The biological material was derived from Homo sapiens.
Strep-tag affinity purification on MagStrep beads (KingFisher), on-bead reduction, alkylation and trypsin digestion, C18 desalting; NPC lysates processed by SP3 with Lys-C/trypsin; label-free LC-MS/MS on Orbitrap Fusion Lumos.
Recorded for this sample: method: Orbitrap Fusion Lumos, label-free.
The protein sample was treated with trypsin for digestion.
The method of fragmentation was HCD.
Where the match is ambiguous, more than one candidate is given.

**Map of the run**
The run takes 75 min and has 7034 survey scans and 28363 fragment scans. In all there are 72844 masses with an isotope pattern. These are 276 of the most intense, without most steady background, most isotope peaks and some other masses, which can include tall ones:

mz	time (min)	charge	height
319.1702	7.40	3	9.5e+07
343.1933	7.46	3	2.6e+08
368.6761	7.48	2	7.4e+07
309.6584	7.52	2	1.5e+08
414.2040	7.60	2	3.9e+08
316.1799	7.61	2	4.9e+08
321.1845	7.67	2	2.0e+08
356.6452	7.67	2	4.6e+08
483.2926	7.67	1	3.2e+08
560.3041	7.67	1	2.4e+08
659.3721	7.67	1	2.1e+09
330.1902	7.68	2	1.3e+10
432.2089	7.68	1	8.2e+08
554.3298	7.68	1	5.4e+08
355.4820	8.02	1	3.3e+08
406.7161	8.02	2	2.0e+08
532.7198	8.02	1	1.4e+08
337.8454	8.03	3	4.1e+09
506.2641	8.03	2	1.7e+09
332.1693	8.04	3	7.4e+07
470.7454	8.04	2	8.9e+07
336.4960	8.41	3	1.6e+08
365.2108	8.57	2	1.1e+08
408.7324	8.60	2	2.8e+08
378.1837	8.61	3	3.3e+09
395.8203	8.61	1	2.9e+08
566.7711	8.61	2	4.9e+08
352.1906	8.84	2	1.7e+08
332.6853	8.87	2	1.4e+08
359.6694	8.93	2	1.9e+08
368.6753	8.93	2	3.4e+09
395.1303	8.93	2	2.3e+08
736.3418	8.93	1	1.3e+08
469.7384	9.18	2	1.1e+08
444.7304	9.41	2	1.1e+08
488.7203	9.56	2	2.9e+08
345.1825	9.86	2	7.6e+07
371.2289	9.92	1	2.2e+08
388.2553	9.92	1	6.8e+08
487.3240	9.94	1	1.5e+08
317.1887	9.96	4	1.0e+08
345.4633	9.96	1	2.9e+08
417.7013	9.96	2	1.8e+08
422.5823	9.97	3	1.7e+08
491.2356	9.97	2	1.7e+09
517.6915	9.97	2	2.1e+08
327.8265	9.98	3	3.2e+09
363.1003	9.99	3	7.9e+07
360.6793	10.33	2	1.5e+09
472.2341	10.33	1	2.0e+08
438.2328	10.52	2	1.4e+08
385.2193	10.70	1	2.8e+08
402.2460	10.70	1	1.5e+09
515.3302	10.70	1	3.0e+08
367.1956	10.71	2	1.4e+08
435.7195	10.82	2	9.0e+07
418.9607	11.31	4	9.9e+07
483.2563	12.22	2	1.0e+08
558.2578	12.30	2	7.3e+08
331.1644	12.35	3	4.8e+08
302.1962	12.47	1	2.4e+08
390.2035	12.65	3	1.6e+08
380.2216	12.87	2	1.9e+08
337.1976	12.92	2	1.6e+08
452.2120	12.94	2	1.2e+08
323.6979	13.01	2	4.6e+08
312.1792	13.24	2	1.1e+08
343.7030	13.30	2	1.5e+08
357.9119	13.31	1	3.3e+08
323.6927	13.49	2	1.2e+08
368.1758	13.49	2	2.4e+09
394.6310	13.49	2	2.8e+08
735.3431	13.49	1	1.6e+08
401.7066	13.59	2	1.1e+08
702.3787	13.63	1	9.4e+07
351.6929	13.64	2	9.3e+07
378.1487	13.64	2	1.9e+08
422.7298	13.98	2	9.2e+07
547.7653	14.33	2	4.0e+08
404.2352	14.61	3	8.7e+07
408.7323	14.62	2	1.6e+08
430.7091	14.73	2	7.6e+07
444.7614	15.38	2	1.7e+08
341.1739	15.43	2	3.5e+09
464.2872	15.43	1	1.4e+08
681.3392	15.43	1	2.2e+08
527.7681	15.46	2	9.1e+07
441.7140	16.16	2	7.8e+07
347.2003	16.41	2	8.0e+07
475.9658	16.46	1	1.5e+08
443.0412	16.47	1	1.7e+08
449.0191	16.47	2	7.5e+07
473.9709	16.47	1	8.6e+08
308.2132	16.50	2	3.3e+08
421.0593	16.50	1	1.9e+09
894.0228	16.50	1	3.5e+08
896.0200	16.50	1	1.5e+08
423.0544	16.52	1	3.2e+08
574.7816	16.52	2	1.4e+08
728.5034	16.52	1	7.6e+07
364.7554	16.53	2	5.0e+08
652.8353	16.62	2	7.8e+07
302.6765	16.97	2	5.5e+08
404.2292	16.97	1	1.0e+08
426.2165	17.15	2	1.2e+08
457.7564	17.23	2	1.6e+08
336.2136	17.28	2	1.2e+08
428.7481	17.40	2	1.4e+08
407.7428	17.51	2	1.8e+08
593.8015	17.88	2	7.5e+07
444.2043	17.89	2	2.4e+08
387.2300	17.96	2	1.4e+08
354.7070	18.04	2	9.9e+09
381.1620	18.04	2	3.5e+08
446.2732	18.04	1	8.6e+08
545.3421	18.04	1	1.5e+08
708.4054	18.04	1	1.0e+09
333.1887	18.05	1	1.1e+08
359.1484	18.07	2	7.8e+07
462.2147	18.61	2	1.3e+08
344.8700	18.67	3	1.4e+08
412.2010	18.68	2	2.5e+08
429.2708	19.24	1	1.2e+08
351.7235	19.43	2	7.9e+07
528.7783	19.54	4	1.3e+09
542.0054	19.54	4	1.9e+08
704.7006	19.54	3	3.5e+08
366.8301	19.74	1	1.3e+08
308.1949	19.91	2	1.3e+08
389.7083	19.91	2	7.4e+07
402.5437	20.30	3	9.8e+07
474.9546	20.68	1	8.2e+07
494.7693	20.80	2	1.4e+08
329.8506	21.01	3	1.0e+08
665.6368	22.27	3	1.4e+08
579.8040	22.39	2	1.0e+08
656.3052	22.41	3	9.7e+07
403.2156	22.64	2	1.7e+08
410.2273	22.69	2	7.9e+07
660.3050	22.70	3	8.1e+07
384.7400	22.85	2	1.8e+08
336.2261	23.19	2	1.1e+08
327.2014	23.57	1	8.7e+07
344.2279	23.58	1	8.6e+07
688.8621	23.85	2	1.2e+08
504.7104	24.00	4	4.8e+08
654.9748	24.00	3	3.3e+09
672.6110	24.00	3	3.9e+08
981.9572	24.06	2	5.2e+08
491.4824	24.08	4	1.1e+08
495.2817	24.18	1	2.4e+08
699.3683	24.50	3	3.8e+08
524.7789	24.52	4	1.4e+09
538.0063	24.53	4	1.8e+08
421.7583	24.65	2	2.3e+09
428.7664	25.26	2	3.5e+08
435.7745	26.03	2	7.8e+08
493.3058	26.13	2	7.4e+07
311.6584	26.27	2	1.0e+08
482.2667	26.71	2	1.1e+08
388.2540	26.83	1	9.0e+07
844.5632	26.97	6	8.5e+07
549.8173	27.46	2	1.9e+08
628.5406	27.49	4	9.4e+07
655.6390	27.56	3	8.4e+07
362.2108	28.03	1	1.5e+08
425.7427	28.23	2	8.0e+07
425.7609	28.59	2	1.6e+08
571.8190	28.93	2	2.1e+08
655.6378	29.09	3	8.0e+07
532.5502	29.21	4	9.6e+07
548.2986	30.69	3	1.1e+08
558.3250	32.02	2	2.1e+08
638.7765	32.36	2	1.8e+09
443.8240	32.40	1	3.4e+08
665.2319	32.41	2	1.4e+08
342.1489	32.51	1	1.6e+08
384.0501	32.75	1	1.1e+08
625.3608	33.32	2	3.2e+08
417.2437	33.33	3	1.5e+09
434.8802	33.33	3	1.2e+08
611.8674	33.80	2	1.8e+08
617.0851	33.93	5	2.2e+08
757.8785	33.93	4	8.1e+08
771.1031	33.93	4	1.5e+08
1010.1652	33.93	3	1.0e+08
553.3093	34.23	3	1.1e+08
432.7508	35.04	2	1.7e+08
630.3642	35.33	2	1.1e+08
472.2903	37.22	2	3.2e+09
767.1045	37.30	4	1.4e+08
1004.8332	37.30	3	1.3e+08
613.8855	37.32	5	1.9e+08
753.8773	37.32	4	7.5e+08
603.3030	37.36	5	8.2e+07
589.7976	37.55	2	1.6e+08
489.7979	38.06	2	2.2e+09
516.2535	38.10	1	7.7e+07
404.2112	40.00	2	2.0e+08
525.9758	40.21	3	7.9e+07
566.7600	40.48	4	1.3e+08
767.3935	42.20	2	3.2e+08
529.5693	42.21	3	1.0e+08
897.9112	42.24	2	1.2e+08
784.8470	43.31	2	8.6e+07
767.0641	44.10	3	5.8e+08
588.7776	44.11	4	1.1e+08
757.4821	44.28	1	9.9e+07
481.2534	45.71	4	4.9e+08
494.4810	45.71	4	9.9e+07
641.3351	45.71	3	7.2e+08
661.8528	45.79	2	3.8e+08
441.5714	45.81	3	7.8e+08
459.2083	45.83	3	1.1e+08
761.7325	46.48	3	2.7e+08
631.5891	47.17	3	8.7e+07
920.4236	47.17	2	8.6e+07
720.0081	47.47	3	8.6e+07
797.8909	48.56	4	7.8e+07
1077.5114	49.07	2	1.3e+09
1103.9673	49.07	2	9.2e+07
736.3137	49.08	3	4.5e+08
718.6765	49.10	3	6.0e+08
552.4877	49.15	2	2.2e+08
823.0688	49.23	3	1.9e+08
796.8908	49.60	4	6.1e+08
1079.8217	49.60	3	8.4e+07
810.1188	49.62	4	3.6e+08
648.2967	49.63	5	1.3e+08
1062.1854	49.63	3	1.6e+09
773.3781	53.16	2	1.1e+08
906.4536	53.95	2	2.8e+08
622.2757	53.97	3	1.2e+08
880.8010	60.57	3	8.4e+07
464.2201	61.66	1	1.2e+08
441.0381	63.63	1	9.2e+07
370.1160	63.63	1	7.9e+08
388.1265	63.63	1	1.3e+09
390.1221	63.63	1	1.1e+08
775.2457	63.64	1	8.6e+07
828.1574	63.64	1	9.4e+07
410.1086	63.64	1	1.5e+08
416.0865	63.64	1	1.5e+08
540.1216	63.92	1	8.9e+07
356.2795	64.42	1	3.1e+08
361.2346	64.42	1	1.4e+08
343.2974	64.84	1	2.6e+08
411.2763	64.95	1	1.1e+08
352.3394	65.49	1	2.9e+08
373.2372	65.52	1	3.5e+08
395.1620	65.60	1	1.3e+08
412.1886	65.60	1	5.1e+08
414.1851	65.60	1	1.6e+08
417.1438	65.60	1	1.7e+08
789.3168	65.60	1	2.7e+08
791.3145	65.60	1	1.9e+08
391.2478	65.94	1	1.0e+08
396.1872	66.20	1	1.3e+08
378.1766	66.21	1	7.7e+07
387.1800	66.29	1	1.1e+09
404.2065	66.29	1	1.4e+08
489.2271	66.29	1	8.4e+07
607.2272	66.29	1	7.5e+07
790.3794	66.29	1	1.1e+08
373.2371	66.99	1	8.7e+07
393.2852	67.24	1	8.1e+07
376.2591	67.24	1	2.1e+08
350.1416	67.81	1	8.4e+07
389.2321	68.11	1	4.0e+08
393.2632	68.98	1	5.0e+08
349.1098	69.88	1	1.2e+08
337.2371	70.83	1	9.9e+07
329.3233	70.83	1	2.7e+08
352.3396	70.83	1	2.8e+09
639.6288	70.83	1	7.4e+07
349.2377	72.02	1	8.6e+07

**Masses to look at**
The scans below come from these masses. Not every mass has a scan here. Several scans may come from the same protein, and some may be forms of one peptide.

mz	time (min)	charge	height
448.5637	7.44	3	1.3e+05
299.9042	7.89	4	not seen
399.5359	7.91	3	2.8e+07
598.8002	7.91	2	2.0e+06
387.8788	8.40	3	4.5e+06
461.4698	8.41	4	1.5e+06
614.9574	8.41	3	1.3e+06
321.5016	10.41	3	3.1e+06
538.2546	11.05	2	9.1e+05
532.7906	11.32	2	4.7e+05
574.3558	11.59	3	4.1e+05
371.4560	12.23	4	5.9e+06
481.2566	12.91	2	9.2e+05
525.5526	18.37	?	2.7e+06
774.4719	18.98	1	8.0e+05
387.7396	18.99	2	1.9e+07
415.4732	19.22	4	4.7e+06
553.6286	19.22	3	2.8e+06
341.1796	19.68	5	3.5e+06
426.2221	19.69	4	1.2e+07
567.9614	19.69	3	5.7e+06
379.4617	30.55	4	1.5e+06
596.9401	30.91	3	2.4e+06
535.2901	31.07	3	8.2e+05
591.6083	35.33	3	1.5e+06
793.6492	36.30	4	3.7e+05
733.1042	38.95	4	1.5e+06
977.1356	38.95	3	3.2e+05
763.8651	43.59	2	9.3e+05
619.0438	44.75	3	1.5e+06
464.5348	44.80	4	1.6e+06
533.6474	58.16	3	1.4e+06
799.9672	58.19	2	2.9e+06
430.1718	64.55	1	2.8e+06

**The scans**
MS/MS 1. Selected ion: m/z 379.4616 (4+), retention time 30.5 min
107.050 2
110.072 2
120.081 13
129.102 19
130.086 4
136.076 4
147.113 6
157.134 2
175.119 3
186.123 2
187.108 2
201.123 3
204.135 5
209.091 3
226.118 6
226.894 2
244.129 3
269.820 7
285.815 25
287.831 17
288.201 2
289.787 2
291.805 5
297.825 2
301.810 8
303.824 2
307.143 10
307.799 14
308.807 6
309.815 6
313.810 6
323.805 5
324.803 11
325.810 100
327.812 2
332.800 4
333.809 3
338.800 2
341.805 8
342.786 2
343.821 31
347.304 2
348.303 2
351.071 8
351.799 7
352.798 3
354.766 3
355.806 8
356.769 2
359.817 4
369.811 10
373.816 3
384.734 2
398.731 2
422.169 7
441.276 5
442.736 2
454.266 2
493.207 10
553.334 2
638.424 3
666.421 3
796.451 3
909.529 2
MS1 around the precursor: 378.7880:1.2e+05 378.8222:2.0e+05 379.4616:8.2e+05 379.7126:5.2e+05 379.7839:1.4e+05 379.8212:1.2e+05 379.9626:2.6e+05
ID: DKPLKDVIIADCGK, very likely, 90%
Peak identities: 129.102 [y1-18], 493.207 [y5], 307.143 [y3], 422.169 [y4], 226.118 [b2-18], 147.113 [y1], 204.135 [y2], 130.086 [y1-17], 244.129 [b2], 796.451 [b7], 187.108 [y2-17], 398.731 [b7^2+], 186.123 [y2-18], 454.266 [b4]

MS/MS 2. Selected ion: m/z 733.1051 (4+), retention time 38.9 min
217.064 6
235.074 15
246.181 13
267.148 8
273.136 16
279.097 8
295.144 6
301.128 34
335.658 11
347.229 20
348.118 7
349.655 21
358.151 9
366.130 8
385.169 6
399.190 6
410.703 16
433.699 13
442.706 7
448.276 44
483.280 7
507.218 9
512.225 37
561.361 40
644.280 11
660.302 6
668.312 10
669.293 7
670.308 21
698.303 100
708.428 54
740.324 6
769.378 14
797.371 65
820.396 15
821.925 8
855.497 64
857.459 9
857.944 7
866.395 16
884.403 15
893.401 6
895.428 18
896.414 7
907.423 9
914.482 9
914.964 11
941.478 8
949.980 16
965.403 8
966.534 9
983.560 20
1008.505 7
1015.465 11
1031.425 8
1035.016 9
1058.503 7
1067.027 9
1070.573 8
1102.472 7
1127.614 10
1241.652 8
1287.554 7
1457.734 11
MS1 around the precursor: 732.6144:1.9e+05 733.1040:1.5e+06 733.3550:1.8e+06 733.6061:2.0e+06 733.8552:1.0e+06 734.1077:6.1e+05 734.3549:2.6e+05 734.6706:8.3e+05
ID: HYGPGWVSM(ox)ANAGKDTNGSQFFITTVK, near certain, 99%
Peak identities: 698.303 [b6], 797.371 [b7], 855.497 [y7], 708.428 [y6], 448.276 [y4], 561.361 [y5], 512.225 [b5], 301.128 [b2], 349.655 [b6^2+], 670.308 [a6], 983.560 [y8], 347.229 [y3], 273.136 [a2], 949.980 [y18^2+], 866.395 [b8-18], 884.403 [b8], 235.074 [int SM(ox)], 769.378 [a7], 246.181 [y2], 433.699 [b8-18^2+], 644.280 [b12^2+], 1457.734 [y13], 1127.614 [y10], 1035.016 [y20-64^2+], 966.534 [y8-17], 358.151 [b3], 1067.027 [y20^2+], 507.218 [b9-18^2+], 941.478 [y18-17^2+], 821.925 [y15^2+], 267.148 [int FF-28], 1241.652 [y11], 965.403 [b19-17^2+], 1102.472 [b10], 483.280 [y8-18^2+], 442.706 [b8^2+], 1058.503 [y20-17^2+], 1287.554 [b12], 399.190 [b7^2+], 295.144 [int FF], 217.064 [int SM(ox)-18]

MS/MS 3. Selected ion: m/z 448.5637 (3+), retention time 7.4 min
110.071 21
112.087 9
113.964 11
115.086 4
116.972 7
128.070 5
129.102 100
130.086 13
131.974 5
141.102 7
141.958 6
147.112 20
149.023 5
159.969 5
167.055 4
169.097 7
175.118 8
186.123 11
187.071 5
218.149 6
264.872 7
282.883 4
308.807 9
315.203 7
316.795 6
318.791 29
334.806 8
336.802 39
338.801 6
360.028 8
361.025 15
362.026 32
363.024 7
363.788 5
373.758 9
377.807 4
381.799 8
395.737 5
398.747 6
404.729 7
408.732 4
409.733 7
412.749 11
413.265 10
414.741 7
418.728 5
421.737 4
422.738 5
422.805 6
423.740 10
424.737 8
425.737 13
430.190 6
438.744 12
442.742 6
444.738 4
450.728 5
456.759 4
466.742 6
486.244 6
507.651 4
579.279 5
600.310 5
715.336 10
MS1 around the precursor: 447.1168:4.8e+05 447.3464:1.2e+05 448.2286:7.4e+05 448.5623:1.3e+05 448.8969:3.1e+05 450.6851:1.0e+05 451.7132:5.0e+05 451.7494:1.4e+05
ID: GKADAGKDGNNPAK via the M+1 peak, near certain, 99%
Peak identities: 129.102 [y1-18], 147.112 [y1], 130.086 [y1-17], 186.123 [b2], 715.336 [y7], 169.097 [b2-17], 315.203 [y3], 218.149 [y2], 486.244 [y10^2+], 579.279 [y12^2+], 600.310 [y6], 450.728 [y9^2+]

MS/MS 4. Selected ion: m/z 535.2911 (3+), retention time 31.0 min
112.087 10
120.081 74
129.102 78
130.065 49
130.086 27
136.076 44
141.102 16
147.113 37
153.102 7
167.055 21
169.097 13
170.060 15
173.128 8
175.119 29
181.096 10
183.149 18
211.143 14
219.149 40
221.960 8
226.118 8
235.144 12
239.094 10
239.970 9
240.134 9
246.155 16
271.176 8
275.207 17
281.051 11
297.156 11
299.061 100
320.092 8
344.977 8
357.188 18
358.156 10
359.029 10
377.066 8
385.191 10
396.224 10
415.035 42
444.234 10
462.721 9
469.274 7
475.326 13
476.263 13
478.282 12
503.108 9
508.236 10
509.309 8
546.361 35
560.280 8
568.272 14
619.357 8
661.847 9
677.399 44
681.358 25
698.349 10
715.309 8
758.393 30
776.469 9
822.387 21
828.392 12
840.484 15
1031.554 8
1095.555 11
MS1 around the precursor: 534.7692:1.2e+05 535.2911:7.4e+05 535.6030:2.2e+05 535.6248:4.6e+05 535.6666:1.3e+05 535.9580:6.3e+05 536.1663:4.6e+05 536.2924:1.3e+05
ID: LPAAGVGDM(ox)VMATVKK, near certain, 99%
Peak identities: 129.102 [y1-18], 677.399 [y6], 147.113 [y1], 546.361 [y5], 130.086 [y1-17], 681.358 [b8], 183.149 [a2], 275.207 [y2], 211.143 [b2], 475.326 [y4], 828.392 [b9], 1095.555 [y10], 297.156 [int PAAG], 396.224 [int PAAGV], 661.847 [y13^2+], 776.469 [y7], 240.134 [int PAA], 509.309 [b6], 1031.554 [y10-64], 320.092 [int GDM(ox)]

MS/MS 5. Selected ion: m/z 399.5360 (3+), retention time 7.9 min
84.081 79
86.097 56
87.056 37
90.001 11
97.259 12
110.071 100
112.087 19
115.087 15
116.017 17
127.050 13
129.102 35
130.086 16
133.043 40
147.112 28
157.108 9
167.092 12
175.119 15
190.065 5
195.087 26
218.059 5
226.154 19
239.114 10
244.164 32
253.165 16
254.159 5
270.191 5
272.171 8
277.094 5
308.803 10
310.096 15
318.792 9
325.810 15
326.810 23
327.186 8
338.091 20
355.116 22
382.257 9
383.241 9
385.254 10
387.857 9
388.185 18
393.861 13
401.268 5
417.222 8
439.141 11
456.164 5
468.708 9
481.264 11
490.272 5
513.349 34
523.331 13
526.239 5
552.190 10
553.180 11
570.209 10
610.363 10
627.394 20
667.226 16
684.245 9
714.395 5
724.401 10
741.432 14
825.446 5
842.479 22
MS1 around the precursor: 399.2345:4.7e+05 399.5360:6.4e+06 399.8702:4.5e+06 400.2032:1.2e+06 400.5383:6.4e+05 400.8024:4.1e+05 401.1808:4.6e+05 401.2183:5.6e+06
ID: C(cam)GHTNNLRPK, near certain, 99%
Peak identities: 110.071 [imm. H], 84.081 [imm. K-17], 86.097 [imm. L/I], 133.043 [a1], 87.056 [imm. N], 129.102 [y1-18], 513.349 [y4], 244.164 [y2], 147.112 [y1], 195.087 [int GH], 355.116 [b3], 842.479 [y7], 627.394 [y5], 112.087 [imm. R-17], 226.154 [y2-18], 130.086 [y1-17], 667.226 [b6-17], 741.432 [y6], 393.861 [prec-17^3+], 167.092 [int GH-28], 553.180 [b5-17], 481.264 [y8-18^2+], 570.209 [b5], 239.114 [int HT], 610.363 [y5-17], 724.401 [y6-17], 552.190 [b5-18], 383.241 [y3-17], 382.257 [y3-18], 468.708 [b8-17^2+], 684.245 [b6], 327.186 [y8^3+], 190.065 [a2], 254.159 [int RP], 490.272 [y8^2+], 825.446 [y7-17], 277.094 [b5-17^2+], 456.164 [b4], 218.059 [b2], 270.191 [int LR]

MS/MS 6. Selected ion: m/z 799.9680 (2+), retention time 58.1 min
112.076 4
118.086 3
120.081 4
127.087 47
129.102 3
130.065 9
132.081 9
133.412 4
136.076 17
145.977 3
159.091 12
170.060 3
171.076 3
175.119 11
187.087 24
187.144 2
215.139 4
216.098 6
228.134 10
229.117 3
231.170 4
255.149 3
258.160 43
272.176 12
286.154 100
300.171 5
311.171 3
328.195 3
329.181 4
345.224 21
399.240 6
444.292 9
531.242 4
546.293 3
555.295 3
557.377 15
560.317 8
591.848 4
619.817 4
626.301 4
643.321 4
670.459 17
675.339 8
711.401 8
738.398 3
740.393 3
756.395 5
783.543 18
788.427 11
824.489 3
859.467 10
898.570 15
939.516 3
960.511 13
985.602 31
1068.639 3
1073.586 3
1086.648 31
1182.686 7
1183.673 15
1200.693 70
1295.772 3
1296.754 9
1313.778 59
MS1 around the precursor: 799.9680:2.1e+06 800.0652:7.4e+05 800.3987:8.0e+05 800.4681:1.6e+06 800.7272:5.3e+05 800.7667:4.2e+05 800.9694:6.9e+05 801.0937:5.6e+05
ID: VWINTSDIILVGLR, near certain, 99%
Peak identities: 286.154 [b2], 1200.693 [y11], 1313.778 [y12], 258.160 [a2], 1086.648 [y10], 985.602 [y9], 345.224 [y3], 783.543 [y7], 670.459 [y6], 557.377 [y5], 1183.673 [y11-17], 898.570 [y8], 159.091 [imm. W], 272.176 [int WI-28], 175.119 [y1], 228.134 [int IN], 444.292 [y4], 1296.754 [y12-17], 1182.686 [y11-18], 216.098 [int NT], 399.240 [b3], 300.171 [int WI], 329.181 [int INT], 591.848 [y11-18^2+], 1295.772 [y12-18], 311.171 [int INT-18], 328.195 [y3-17], 1068.639 [y10-18], 229.117 [int DI]

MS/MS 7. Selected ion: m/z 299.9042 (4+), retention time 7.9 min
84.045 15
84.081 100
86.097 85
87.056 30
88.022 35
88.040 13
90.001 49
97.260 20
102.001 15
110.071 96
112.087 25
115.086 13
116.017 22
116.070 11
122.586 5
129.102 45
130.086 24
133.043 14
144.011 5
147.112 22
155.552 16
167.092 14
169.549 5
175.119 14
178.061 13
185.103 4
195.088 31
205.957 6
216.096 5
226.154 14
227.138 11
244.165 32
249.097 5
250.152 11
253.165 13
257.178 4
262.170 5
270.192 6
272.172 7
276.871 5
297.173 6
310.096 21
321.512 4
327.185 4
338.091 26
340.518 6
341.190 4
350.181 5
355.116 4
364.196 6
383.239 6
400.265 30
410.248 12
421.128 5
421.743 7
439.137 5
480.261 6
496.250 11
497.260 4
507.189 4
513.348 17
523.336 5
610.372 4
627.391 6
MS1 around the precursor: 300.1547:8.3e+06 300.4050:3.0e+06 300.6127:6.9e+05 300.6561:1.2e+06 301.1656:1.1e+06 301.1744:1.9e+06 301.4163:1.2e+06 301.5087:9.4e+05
Same neutral mass as scan 5, at another charge and at about the same time. The peaks in common include scan 5's b3, y1, y2, y4, y5 and y8^3+.
ID: C(cam)GHTNNLRPK, near certain, 99%
Peak identities: 84.081 [imm. K-17], 110.071 [imm. H], 86.097 [imm. L/I], 129.102 [y1-18], 244.165 [y2], 87.056 [imm. N], 400.265 [y3], 112.087 [imm. R-17], 130.086 [y1-17], 147.112 [y1], 513.348 [y4], 226.154 [y2-18], 133.043 [a1], 178.061 [b3^2+], 227.138 [y2-17], 421.743 [y7^2+], 627.391 [y5], 383.239 [y3-17], 122.586 [y2^2+], 257.178 [y4^2+], 327.185 [y8^3+], 355.116 [b3], 610.372 [y5-17]

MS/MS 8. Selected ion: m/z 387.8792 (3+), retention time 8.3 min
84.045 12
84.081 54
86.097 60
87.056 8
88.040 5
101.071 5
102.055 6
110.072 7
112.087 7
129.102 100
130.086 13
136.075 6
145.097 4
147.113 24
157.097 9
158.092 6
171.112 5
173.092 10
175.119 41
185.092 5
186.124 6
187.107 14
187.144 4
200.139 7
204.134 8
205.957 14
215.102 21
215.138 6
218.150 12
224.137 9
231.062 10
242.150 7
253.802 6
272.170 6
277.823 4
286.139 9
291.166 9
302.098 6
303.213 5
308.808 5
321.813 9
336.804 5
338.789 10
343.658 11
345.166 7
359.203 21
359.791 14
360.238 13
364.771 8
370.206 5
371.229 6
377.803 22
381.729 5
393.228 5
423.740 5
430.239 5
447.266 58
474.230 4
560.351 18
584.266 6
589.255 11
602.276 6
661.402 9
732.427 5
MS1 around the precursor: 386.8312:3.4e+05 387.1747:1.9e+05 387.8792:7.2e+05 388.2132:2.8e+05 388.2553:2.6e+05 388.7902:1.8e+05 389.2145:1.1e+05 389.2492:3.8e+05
ID: AKDDATLSGKR, near certain, 98%
Peak identities: 86.097 [imm. L/I], 447.266 [y4], 84.081 [imm. K-17], 175.119 [y1], 560.351 [y5], 360.238 [y3], 224.137 [y4^2+], 661.402 [y6], 200.139 [b2], 112.087 [imm. R-17], 158.092 [y1-17], 584.266 [b6-18], 602.276 [b6], 302.098 [int DDA], 88.040 [imm. D], 430.239 [y4-17], 303.213 [y2]

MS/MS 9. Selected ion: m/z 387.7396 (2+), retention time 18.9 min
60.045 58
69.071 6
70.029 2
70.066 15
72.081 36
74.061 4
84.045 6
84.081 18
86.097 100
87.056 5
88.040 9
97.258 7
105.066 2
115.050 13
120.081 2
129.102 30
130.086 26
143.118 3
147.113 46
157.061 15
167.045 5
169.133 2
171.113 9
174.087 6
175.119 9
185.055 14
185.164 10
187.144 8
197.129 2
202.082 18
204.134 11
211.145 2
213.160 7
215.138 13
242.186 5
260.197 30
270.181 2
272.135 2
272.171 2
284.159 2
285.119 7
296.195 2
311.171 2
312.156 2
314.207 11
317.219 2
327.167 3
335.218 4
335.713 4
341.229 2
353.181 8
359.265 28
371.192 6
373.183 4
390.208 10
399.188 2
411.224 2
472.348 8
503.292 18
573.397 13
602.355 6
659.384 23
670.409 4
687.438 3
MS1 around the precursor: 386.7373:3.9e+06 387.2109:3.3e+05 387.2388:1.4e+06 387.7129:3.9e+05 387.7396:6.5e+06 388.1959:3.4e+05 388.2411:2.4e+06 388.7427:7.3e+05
ID: SNLTVLK, very likely, 85% or SNTLVLK, long shot, 10%
Peak identities (best match): 86.097 [imm. L/I], 60.045 [a1], 147.113 [y1], 72.081 [imm. V], 129.102 [y1-18], 260.197 [y2], 359.265 [y3], 130.086 [y1-17], 202.082 [b2], 84.081 [imm. K-17], 185.055 [b2-17], 215.138 [int LT], 573.397 [y5], 314.207 [int LTV], 185.164 [int VL-28], 187.144 [int LT-28], 213.160 [int VL], 174.087 [a2], 242.186 [y2-18], 87.056 [imm. N], 335.218 [y6-18^2+], 335.713 [y6-17^2+], 74.061 [imm. T], 670.409 [y6-17], 687.438 [y6], 197.129 [int LT-18], 399.188 [b4-17], 296.195 [int LTV-18]

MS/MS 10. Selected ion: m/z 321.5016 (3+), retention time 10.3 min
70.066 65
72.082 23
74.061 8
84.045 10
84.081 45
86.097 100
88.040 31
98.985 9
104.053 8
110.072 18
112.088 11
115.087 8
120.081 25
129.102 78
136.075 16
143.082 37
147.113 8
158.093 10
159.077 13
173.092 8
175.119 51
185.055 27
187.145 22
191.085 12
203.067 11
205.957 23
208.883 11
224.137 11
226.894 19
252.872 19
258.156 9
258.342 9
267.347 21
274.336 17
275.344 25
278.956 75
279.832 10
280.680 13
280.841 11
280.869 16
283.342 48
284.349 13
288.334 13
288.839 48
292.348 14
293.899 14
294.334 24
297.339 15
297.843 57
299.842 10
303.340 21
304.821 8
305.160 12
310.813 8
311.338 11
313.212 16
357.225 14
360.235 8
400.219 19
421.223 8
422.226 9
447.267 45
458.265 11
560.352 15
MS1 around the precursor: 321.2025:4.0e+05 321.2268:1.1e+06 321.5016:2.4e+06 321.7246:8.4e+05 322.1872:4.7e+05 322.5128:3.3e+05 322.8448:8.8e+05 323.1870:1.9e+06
Compared with scan 8, this peptide measures about 199.13 Da lighter. Recurring here: that scan's y1, y3, y4, y4^2+ and y5.
ID: DDATLSGKR, near certain, 98%
Peak identities: 86.097 [imm. L/I], 175.119 [y1], 84.081 [imm. K-17], 447.267 [y4], 88.040 [a1], 560.352 [y5], 280.680 [y5^2+], 203.067 [a2], 224.137 [y4^2+], 112.088 [imm. R-17], 158.093 [y1-17], 74.061 [imm. T], 360.235 [y3]

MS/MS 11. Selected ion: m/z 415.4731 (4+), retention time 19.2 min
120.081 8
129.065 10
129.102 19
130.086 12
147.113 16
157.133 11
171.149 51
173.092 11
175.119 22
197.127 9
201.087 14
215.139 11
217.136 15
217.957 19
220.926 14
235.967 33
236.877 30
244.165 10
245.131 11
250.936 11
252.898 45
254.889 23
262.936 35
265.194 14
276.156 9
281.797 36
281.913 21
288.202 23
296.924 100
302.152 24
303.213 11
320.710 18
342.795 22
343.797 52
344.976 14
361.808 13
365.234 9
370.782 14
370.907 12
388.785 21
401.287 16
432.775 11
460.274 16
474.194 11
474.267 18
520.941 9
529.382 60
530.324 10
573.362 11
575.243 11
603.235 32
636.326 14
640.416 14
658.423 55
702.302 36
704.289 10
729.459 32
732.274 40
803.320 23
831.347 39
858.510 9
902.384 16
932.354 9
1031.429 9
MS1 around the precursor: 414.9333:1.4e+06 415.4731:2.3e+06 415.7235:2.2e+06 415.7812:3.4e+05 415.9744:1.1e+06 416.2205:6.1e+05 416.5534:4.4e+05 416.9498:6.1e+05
ID: VVDRDSEEAEIIRK, very likely, 90%
Peak identities: 529.382 [y4], 658.423 [y5], 171.149 [a2], 729.459 [y6], 129.102 [y1-18], 320.710 [y5-18^2+], 147.113 [y1], 640.416 [y5-18], 265.194 [y4^2+], 130.086 [y1-17], 303.213 [y2], 474.194 [int DRDS], 858.510 [y7], 365.234 [y6^2+]

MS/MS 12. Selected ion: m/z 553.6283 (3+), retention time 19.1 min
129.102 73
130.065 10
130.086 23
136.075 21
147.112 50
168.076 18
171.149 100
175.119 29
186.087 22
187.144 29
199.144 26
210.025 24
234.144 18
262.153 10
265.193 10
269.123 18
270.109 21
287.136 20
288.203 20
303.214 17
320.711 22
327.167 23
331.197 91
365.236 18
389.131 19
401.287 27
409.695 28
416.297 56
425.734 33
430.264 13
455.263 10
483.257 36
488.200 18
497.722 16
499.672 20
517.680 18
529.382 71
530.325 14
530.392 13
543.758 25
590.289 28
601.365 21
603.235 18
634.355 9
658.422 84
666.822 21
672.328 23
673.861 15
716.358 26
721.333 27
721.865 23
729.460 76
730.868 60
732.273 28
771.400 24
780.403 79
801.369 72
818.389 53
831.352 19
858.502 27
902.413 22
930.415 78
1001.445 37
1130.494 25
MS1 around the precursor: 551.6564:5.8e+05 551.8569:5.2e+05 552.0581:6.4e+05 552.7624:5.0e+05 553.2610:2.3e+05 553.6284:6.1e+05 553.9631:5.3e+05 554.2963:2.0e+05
The same neutral mass as scan 11, in a different charge state and at about the same time. Recurring here: that scan's y1, y2, y4, y4^2+, y5, y6, y6^2+ and y7.
ID: VVDRDSEEAEIIRK, near certain, 99%
Peak identities: 171.149 [a2], 658.422 [y5], 780.403 [y13^2+], 930.415 [b8], 729.460 [y6], 129.102 [y1-18], 801.369 [b7], 529.382 [y4], 730.868 [y12^2+], 416.297 [y3], 147.112 [y1], 1001.445 [b9], 858.502 [y7], 199.144 [b2], 1130.494 [b10], 771.400 [y13-18^2+], 130.086 [y1-17], 672.328 [b6], 721.865 [y12-18^2+], 320.711 [y5-18^2+], 902.413 [a8], 365.236 [y6^2+], 303.214 [y2], 265.193 [y4^2+]
Looks chimeric with: QGTPMC(cam)VPSK [z=2] - 186.087 [b2], 234.144 [y2], 287.136 [b3], 331.197 [y3], 430.264 [y4], 721.333 [y6], 818.389 [y7]

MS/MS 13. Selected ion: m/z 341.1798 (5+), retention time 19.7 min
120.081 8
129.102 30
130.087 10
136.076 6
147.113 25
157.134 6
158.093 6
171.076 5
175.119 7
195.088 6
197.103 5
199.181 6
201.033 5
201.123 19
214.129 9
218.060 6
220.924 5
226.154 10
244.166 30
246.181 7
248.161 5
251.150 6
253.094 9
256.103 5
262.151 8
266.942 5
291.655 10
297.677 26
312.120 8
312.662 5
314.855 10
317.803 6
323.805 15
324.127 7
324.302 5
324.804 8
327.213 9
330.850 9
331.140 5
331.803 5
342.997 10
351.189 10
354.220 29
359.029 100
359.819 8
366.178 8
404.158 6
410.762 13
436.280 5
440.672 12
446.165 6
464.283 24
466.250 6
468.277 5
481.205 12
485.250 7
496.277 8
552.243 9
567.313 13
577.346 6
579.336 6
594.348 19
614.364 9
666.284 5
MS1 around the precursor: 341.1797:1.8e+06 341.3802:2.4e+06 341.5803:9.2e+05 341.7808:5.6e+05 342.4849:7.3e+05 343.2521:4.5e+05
ID: DLHDANTDLIGRHPK, near certain, 99%
Peak identities: 129.102 [y1-18], 244.166 [y2], 354.220 [y6^2+], 297.677 [y5^2+], 147.113 [y1], 594.348 [y5], 201.123 [a2], 410.762 [y7^2+], 567.313 [y10-17^2+], 481.205 [b4], 226.154 [y2-18], 130.087 [y1-17], 351.189 [int GRH], 327.213 [int IGR], 552.243 [b5], 366.178 [b3], 468.277 [y8^2+], 666.284 [b6]

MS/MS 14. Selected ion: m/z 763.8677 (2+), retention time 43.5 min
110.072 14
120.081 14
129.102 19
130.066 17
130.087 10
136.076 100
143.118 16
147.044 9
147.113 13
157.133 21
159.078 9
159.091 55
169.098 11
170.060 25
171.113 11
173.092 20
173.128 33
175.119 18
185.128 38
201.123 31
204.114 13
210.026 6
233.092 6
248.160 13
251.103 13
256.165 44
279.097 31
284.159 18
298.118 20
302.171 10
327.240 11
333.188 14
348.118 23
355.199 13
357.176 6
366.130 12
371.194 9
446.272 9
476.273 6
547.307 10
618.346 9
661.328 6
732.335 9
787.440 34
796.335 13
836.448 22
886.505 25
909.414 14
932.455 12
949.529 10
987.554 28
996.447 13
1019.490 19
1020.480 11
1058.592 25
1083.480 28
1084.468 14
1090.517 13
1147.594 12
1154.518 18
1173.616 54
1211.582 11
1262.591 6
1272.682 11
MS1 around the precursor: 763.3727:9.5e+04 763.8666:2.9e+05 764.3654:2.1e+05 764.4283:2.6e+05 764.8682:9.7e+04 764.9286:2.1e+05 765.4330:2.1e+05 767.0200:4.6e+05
ID: unknown
A peptide near this m/z would explain some peaks: LAAVDATVNQVLASR [z=2] - 175.119 [y1], 185.128 [b2], 256.165 [b3], 333.188 [y3], 446.272 [y4], 787.440 [y7], 886.505 [y8], 987.554 [y9], 1058.592 [y10], 1173.616 [y11], 1272.682 [y12]

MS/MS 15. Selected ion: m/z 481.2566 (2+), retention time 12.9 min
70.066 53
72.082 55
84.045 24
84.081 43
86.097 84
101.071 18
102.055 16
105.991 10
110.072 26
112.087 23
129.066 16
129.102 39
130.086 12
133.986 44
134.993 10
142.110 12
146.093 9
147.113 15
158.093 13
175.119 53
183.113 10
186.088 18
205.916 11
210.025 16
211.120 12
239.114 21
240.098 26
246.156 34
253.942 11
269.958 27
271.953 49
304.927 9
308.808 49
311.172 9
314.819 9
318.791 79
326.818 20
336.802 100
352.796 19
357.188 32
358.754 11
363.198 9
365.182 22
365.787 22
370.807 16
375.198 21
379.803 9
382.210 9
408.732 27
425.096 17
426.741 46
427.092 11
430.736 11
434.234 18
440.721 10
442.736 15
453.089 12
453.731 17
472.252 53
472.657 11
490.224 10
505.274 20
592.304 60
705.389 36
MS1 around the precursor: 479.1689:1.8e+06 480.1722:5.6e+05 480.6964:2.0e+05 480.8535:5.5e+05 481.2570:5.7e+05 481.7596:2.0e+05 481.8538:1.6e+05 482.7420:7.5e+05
ID: QQLSAATSR, near certain, 99%
Peak identities: 86.097 [imm. L/I], 592.304 [y6], 472.252 [prec-18^2+], 175.119 [y1], 705.389 [y7], 240.098 [b2-17], 84.045 [imm. Q-17], 112.087 [imm. R-17], 239.114 [b2-18], 505.274 [y5], 434.234 [y4], 101.071 [a1], 158.093 [y1-17], 363.198 [y3]

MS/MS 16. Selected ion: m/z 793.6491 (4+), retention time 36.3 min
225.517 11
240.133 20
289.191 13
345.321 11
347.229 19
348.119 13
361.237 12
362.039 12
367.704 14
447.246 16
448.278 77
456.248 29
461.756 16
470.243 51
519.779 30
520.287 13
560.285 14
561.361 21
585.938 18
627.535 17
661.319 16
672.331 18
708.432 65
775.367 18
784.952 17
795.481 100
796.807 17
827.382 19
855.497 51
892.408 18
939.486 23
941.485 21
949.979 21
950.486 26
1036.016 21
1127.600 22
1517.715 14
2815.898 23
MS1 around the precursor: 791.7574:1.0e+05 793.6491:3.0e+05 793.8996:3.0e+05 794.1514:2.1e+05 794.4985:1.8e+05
ID: LKHYGPGWVSM(ox)ANAGKDTNGSQFFITTVK via the M+1 peak, very likely, 85%
Peak identities: 448.278 [y4], 708.432 [y6], 470.243 [b8^2+], 855.497 [y7], 519.779 [b9^2+], 950.486 [y18^2+ 13C], 939.486 [b8], 1127.600 [y10], 561.361 [y5], 949.979 [y18^2+], 941.485 [y18-17^2+], 347.229 [y3], 672.331 [b12^2+], 361.237 [b3-18]

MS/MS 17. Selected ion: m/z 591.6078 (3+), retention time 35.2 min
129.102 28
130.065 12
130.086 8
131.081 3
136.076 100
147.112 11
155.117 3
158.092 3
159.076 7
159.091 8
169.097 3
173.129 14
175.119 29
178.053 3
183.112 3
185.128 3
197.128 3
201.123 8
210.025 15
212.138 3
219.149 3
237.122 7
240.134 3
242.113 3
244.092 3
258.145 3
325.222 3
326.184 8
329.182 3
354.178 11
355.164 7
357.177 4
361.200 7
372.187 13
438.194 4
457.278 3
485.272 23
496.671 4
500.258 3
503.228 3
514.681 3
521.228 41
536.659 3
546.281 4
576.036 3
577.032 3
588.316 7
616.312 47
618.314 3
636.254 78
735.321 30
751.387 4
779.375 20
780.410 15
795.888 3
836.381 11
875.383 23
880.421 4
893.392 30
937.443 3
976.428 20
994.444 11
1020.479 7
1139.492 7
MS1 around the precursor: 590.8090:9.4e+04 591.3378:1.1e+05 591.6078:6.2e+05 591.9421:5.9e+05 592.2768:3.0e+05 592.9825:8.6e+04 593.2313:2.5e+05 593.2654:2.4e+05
ID: KGADIMYTGTVDC(cam)WR, near certain, 99%
Peak identities: 136.076 [imm. Y], 636.254 [y4], 616.312 [b6], 521.228 [y3], 735.321 [y5], 893.392 [y7], 175.119 [y1], 875.383 [y7-18], 485.272 [b5], 976.428 [y8-18], 779.375 [b7], 173.129 [int TV-28], 372.187 [b4], 354.178 [b4-18], 994.444 [y8], 201.123 [int TV], 159.091 [imm. W], 361.200 [y2], 588.316 [a6], 1139.492 [y9-18], 1020.479 [b10-18], 355.164 [b4-17], 159.076 [int TG], 438.194 [y7-18^2+], 880.421 [b8], 357.177 [int GADI], 457.278 [a5], 244.092 [int GAD], 258.145 [int GTV], 131.081 [int TG-28], 158.092 [y1-17], 240.134 [b3-17], 169.097 [b2-17], 183.112 [int TV-18], 937.443 [b9]

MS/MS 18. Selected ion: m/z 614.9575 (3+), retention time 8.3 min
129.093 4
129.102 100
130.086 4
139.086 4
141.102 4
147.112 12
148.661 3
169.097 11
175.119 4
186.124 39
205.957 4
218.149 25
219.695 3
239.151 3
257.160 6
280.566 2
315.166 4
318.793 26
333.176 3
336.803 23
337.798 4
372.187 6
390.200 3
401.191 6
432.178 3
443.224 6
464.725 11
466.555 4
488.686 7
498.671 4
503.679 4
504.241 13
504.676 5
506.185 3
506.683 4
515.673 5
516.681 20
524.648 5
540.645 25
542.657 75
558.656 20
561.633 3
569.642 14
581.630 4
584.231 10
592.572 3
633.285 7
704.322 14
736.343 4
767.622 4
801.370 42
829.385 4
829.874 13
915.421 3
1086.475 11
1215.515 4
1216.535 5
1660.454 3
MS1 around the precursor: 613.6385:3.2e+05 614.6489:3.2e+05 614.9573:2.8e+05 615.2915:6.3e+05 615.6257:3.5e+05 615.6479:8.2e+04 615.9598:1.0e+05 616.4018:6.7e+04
ID: GKADAGKEGNNPAENGDAK, near certain, 99%
Peak identities: 129.102 [y1-18], 801.370 [y8], 186.124 [b2], 218.149 [y2], 704.322 [y7], 504.241 [y5], 147.112 [y1], 1086.475 [y11], 464.725 [b10^2+], 169.097 [b2-17], 584.231 [int PAENGD], 633.285 [y6], 257.160 [b3], 372.187 [b4], 443.224 [b5], 401.191 [y8^2+], 1215.515 [y12], 736.343 [y15^2+], 315.166 [y3-18], 829.385 [y17^2+], 130.086 [y1-17], 915.421 [y9], 239.151 [b3-18], 333.176 [y3], 390.200 [y4]

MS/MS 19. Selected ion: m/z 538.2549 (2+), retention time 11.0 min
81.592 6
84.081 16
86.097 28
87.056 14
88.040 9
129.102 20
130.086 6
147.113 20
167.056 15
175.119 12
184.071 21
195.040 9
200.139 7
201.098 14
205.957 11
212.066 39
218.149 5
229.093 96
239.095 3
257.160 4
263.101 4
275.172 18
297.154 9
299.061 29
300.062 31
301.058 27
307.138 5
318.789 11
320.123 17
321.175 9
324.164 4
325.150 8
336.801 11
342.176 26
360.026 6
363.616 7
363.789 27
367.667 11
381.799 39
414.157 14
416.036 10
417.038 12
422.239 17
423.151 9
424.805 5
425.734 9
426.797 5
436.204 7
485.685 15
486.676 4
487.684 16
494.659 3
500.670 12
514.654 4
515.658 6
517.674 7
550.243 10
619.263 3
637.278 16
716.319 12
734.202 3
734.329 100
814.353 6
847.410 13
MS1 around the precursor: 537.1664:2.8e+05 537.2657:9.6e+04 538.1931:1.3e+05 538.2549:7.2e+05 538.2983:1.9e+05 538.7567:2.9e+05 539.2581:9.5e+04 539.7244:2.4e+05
ID: NNLPSNDSSK, near certain, 99%
Peak identities: 734.329 [y7], 229.093 [b2], 212.066 [b2-17], 86.097 [imm. L/I], 342.176 [b3], 147.113 [y1], 129.102 [y1-18], 637.278 [y6], 84.081 [imm. K-17], 201.098 [a2], 87.056 [a1], 847.410 [y8], 716.319 [y7-18], 367.667 [y7^2+], 550.243 [y5], 321.175 [y3], 88.040 [imm. D], 325.150 [b3-17], 436.204 [y4], 130.086 [y1-17], 324.164 [b3-18], 619.263 [y6-18]

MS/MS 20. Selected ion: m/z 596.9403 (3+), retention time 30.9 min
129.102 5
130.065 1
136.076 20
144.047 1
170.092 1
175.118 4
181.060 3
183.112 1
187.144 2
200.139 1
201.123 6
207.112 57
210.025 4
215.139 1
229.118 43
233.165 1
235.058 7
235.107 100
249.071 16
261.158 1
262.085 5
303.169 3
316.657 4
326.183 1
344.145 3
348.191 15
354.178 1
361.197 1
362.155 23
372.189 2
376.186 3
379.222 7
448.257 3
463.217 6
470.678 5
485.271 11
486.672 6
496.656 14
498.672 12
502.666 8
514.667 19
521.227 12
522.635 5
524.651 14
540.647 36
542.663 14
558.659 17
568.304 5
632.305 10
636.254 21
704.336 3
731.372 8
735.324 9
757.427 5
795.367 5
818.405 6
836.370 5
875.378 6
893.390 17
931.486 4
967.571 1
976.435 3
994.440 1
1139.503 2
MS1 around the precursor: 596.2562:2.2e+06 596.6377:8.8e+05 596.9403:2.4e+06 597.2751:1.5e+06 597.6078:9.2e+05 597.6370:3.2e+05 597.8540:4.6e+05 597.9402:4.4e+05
Against scan 17, the neutral mass is about 16.00 Da heavier. Shared peaks include scan 17's b5, y1, y2, y3, y4, y5, y7 and y8. Moved by the same mass: scan 17's b6 to 632.305, b7 to 795.367.
ID: KGADIM(ox)YTGTVDC(cam)WR, near certain, 98%
Peak identities: 636.254 [y4], 136.076 [imm. Y], 893.390 [y7], 521.227 [y3], 485.271 [b5], 632.305 [b6], 735.324 [y5], 731.372 [b7-64], 875.378 [y7-18], 795.367 [b7], 836.370 [y6], 568.304 [b6-64], 175.118 [y1], 316.657 [b6^2+], 976.435 [y8-18], 1139.503 [y9-18], 372.189 [b4], 361.197 [y2], 354.178 [b4-18], 994.440 [y8]

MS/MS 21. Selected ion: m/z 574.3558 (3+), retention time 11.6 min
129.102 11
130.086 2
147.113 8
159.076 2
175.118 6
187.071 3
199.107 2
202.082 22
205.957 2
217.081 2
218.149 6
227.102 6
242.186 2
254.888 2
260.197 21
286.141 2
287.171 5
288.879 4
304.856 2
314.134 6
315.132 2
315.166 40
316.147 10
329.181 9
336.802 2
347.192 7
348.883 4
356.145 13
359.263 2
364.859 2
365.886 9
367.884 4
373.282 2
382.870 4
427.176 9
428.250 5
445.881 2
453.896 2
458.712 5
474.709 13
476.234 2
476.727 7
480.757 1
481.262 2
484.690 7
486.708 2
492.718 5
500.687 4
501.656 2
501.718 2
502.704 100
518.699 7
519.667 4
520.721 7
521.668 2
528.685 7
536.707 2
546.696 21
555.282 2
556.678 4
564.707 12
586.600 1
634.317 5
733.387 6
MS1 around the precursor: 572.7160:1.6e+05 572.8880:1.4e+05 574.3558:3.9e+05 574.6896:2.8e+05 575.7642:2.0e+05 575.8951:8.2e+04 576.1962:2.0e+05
ID: no peptide assigned

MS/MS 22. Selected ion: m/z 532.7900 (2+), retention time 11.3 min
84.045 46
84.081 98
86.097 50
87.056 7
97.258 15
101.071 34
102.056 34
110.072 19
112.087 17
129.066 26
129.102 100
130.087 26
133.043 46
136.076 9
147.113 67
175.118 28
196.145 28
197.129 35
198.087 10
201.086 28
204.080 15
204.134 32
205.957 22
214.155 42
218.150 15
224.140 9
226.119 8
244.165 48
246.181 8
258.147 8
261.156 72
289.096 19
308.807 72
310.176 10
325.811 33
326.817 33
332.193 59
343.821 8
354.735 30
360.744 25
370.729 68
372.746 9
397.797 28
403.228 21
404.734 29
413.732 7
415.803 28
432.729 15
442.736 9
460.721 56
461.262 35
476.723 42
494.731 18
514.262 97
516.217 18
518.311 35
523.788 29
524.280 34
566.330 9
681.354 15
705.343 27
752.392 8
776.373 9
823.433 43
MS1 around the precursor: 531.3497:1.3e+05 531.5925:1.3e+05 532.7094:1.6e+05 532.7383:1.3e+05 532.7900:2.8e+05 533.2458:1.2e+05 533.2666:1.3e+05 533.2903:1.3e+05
ID: QIAADKQYK, near certain, 99%
Peak identities: 129.102 [y1-18], 84.081 [imm. K-17], 147.113 [y1], 86.097 [imm. L/I], 84.045 [imm. Q-17], 823.433 [y7], 214.155 [a2], 524.280 [prec-17^2+], 101.071 [a1], 523.788 [prec-18^2+], 130.087 [y1-17], 681.354 [y5], 310.176 [y2], 136.076 [imm. Y], 566.330 [y4], 224.140 [b2-18], 752.392 [y6]

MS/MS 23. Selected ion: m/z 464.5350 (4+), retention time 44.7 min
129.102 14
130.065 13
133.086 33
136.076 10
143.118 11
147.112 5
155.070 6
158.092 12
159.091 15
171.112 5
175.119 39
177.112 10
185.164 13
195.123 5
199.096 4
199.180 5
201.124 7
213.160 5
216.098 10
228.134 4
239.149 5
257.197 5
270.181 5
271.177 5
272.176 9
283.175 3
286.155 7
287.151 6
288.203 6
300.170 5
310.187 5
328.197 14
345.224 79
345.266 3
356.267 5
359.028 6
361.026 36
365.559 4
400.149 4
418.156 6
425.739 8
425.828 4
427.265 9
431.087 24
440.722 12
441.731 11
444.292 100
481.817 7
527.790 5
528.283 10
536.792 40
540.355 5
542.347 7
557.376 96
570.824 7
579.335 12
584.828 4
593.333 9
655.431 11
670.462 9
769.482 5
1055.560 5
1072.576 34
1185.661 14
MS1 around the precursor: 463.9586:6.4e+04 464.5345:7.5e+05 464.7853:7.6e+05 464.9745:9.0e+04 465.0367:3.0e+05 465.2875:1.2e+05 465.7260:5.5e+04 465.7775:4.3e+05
Relative to scan 6, this peptide measures about 256.19 Da heavier. Shared peaks include scan 6's y1, y3, y4, y5 and y6. Shifted by that mass: that scan's b2 to 542.347 (b4 here), b3 to 655.431 (b5 here).
ID: KKVWINTSDIILVGLR, near certain, 99%
Peak identities: 444.292 [y4], 557.376 [y5], 345.224 [y3], 536.792 [b9^2+], 175.119 [y1], 1072.576 [b9], 159.091 [imm. W], 129.102 [b2^2+], 328.197 [y3-17], 1185.661 [b10], 185.164 [int LV-28], 158.092 [y1-17], 655.431 [b5], 143.118 [int GL-28], 528.283 [b9-17^2+], 216.098 [int NT], 593.333 [b10^2+], 272.176 [int WI-28], 670.462 [y6], 427.265 [y4-17], 286.155 [int VW], 542.347 [b4], 288.203 [y2], 418.156 [int NTSD], 270.181 [int LVG], 171.112 [int GL], 213.160 [int LV], 300.170 [int WI], 356.267 [b3], 271.177 [y2-17], 1055.560 [b9-17], 257.197 [b2], 540.355 [y5-17], 527.790 [b9-18^2+], 584.828 [b10-17^2+], 228.134 [int IN]

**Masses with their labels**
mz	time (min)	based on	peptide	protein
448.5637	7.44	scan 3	GKADAGKDGNNPAK via the M+1 peak	HMGN4
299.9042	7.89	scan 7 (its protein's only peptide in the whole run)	C(cam)GHTNNLRPK	UBA52 (rests on one peptide)
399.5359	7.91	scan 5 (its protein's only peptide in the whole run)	C(cam)GHTNNLRPK	UBA52 (rests on one peptide)
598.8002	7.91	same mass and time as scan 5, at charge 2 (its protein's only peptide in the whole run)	C(cam)GHTNNLRPK	UBA52 (rests on one peptide)
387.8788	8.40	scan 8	AKDDATLSGKR	PDAP1
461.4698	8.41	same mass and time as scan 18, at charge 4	GKADAGKEGNNPAENGDAK	HMGN2
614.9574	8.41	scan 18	GKADAGKEGNNPAENGDAK	HMGN2
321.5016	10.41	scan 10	DDATLSGKR	PDAP1
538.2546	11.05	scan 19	NNLPSNDSSK	UBTF
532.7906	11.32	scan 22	QIAADKQYK	SLC25A6
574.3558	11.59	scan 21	unknown	-
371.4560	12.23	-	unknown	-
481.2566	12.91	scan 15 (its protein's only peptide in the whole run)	QQLSAATSR	CEP55 (rests on one peptide)
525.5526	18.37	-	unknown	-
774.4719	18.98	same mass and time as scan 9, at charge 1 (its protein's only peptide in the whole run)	SNLTVLK	SPATA31D3 (or a close relative) (rests on one peptide)
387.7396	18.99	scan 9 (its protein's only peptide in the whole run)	SNLTVLK	SPATA31D3 (or a close relative) (rests on one peptide)
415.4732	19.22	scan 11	VVDRDSEEAEIIRK	PARP1
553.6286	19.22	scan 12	VVDRDSEEAEIIRK	PARP1
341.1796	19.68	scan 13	DLHDANTDLIGRHPK	SLC16A1
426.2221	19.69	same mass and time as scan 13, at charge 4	DLHDANTDLIGRHPK	SLC16A1
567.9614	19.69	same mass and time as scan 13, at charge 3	DLHDANTDLIGRHPK	SLC16A1
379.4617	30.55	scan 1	DKPLKDVIIADCGK	PPIB
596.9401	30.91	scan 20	KGADIM(ox)YTGTVDC(cam)WR	SLC25A6 (or a close relative)
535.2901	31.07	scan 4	LPAAGVGDM(ox)VMATVKK	RPL23
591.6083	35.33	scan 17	KGADIMYTGTVDC(cam)WR	SLC25A6 (or a close relative)
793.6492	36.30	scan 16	LKHYGPGWVSM(ox)ANAGKDTNGSQFFITTVK via the M+1 peak	PPIB
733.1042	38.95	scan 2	HYGPGWVSM(ox)ANAGKDTNGSQFFITTVK	PPIB
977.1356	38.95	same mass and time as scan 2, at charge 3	HYGPGWVSM(ox)ANAGKDTNGSQFFITTVK	PPIB
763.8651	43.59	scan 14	unknown	-
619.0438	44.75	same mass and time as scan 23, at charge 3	KKVWINTSDIILVGLR	EIF1AX (or a close relative)
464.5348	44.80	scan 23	KKVWINTSDIILVGLR	EIF1AX (or a close relative)
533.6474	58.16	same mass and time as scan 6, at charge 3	VWINTSDIILVGLR	EIF1AX (or a close relative)
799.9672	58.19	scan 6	VWINTSDIILVGLR	EIF1AX (or a close relative)
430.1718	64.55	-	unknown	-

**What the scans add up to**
- Scans 1, 2 and 16: 3 peptides of Peptidyl-prolyl cis-trans isomerase B (PPIB, P23284). These scans cover residues 130-158 and 191-204 of its 216 residues.
- Scans 6 and 23: 2 peptides of Eukaryotic translation initiation factor 1A, X-chromosomal (EIF1AX, P47813). These scans cover residues 67-82 of its 144 residues. Each could also come from a close relative.
- Scans 8 and 10: 2 peptides of 28 kDa heat- and acid-stable phosphoprotein (PDAP1, Q13442). These scans cover residues 163-173 of its 181 residues.
- Scans 17, 20 and 22: 2 peptides of ADP/ATP translocase 3 (SLC25A6, P12236). These scans cover residues 44-52 and 245-259 of its 298 residues. 1 of the peptides could also come from a close relative.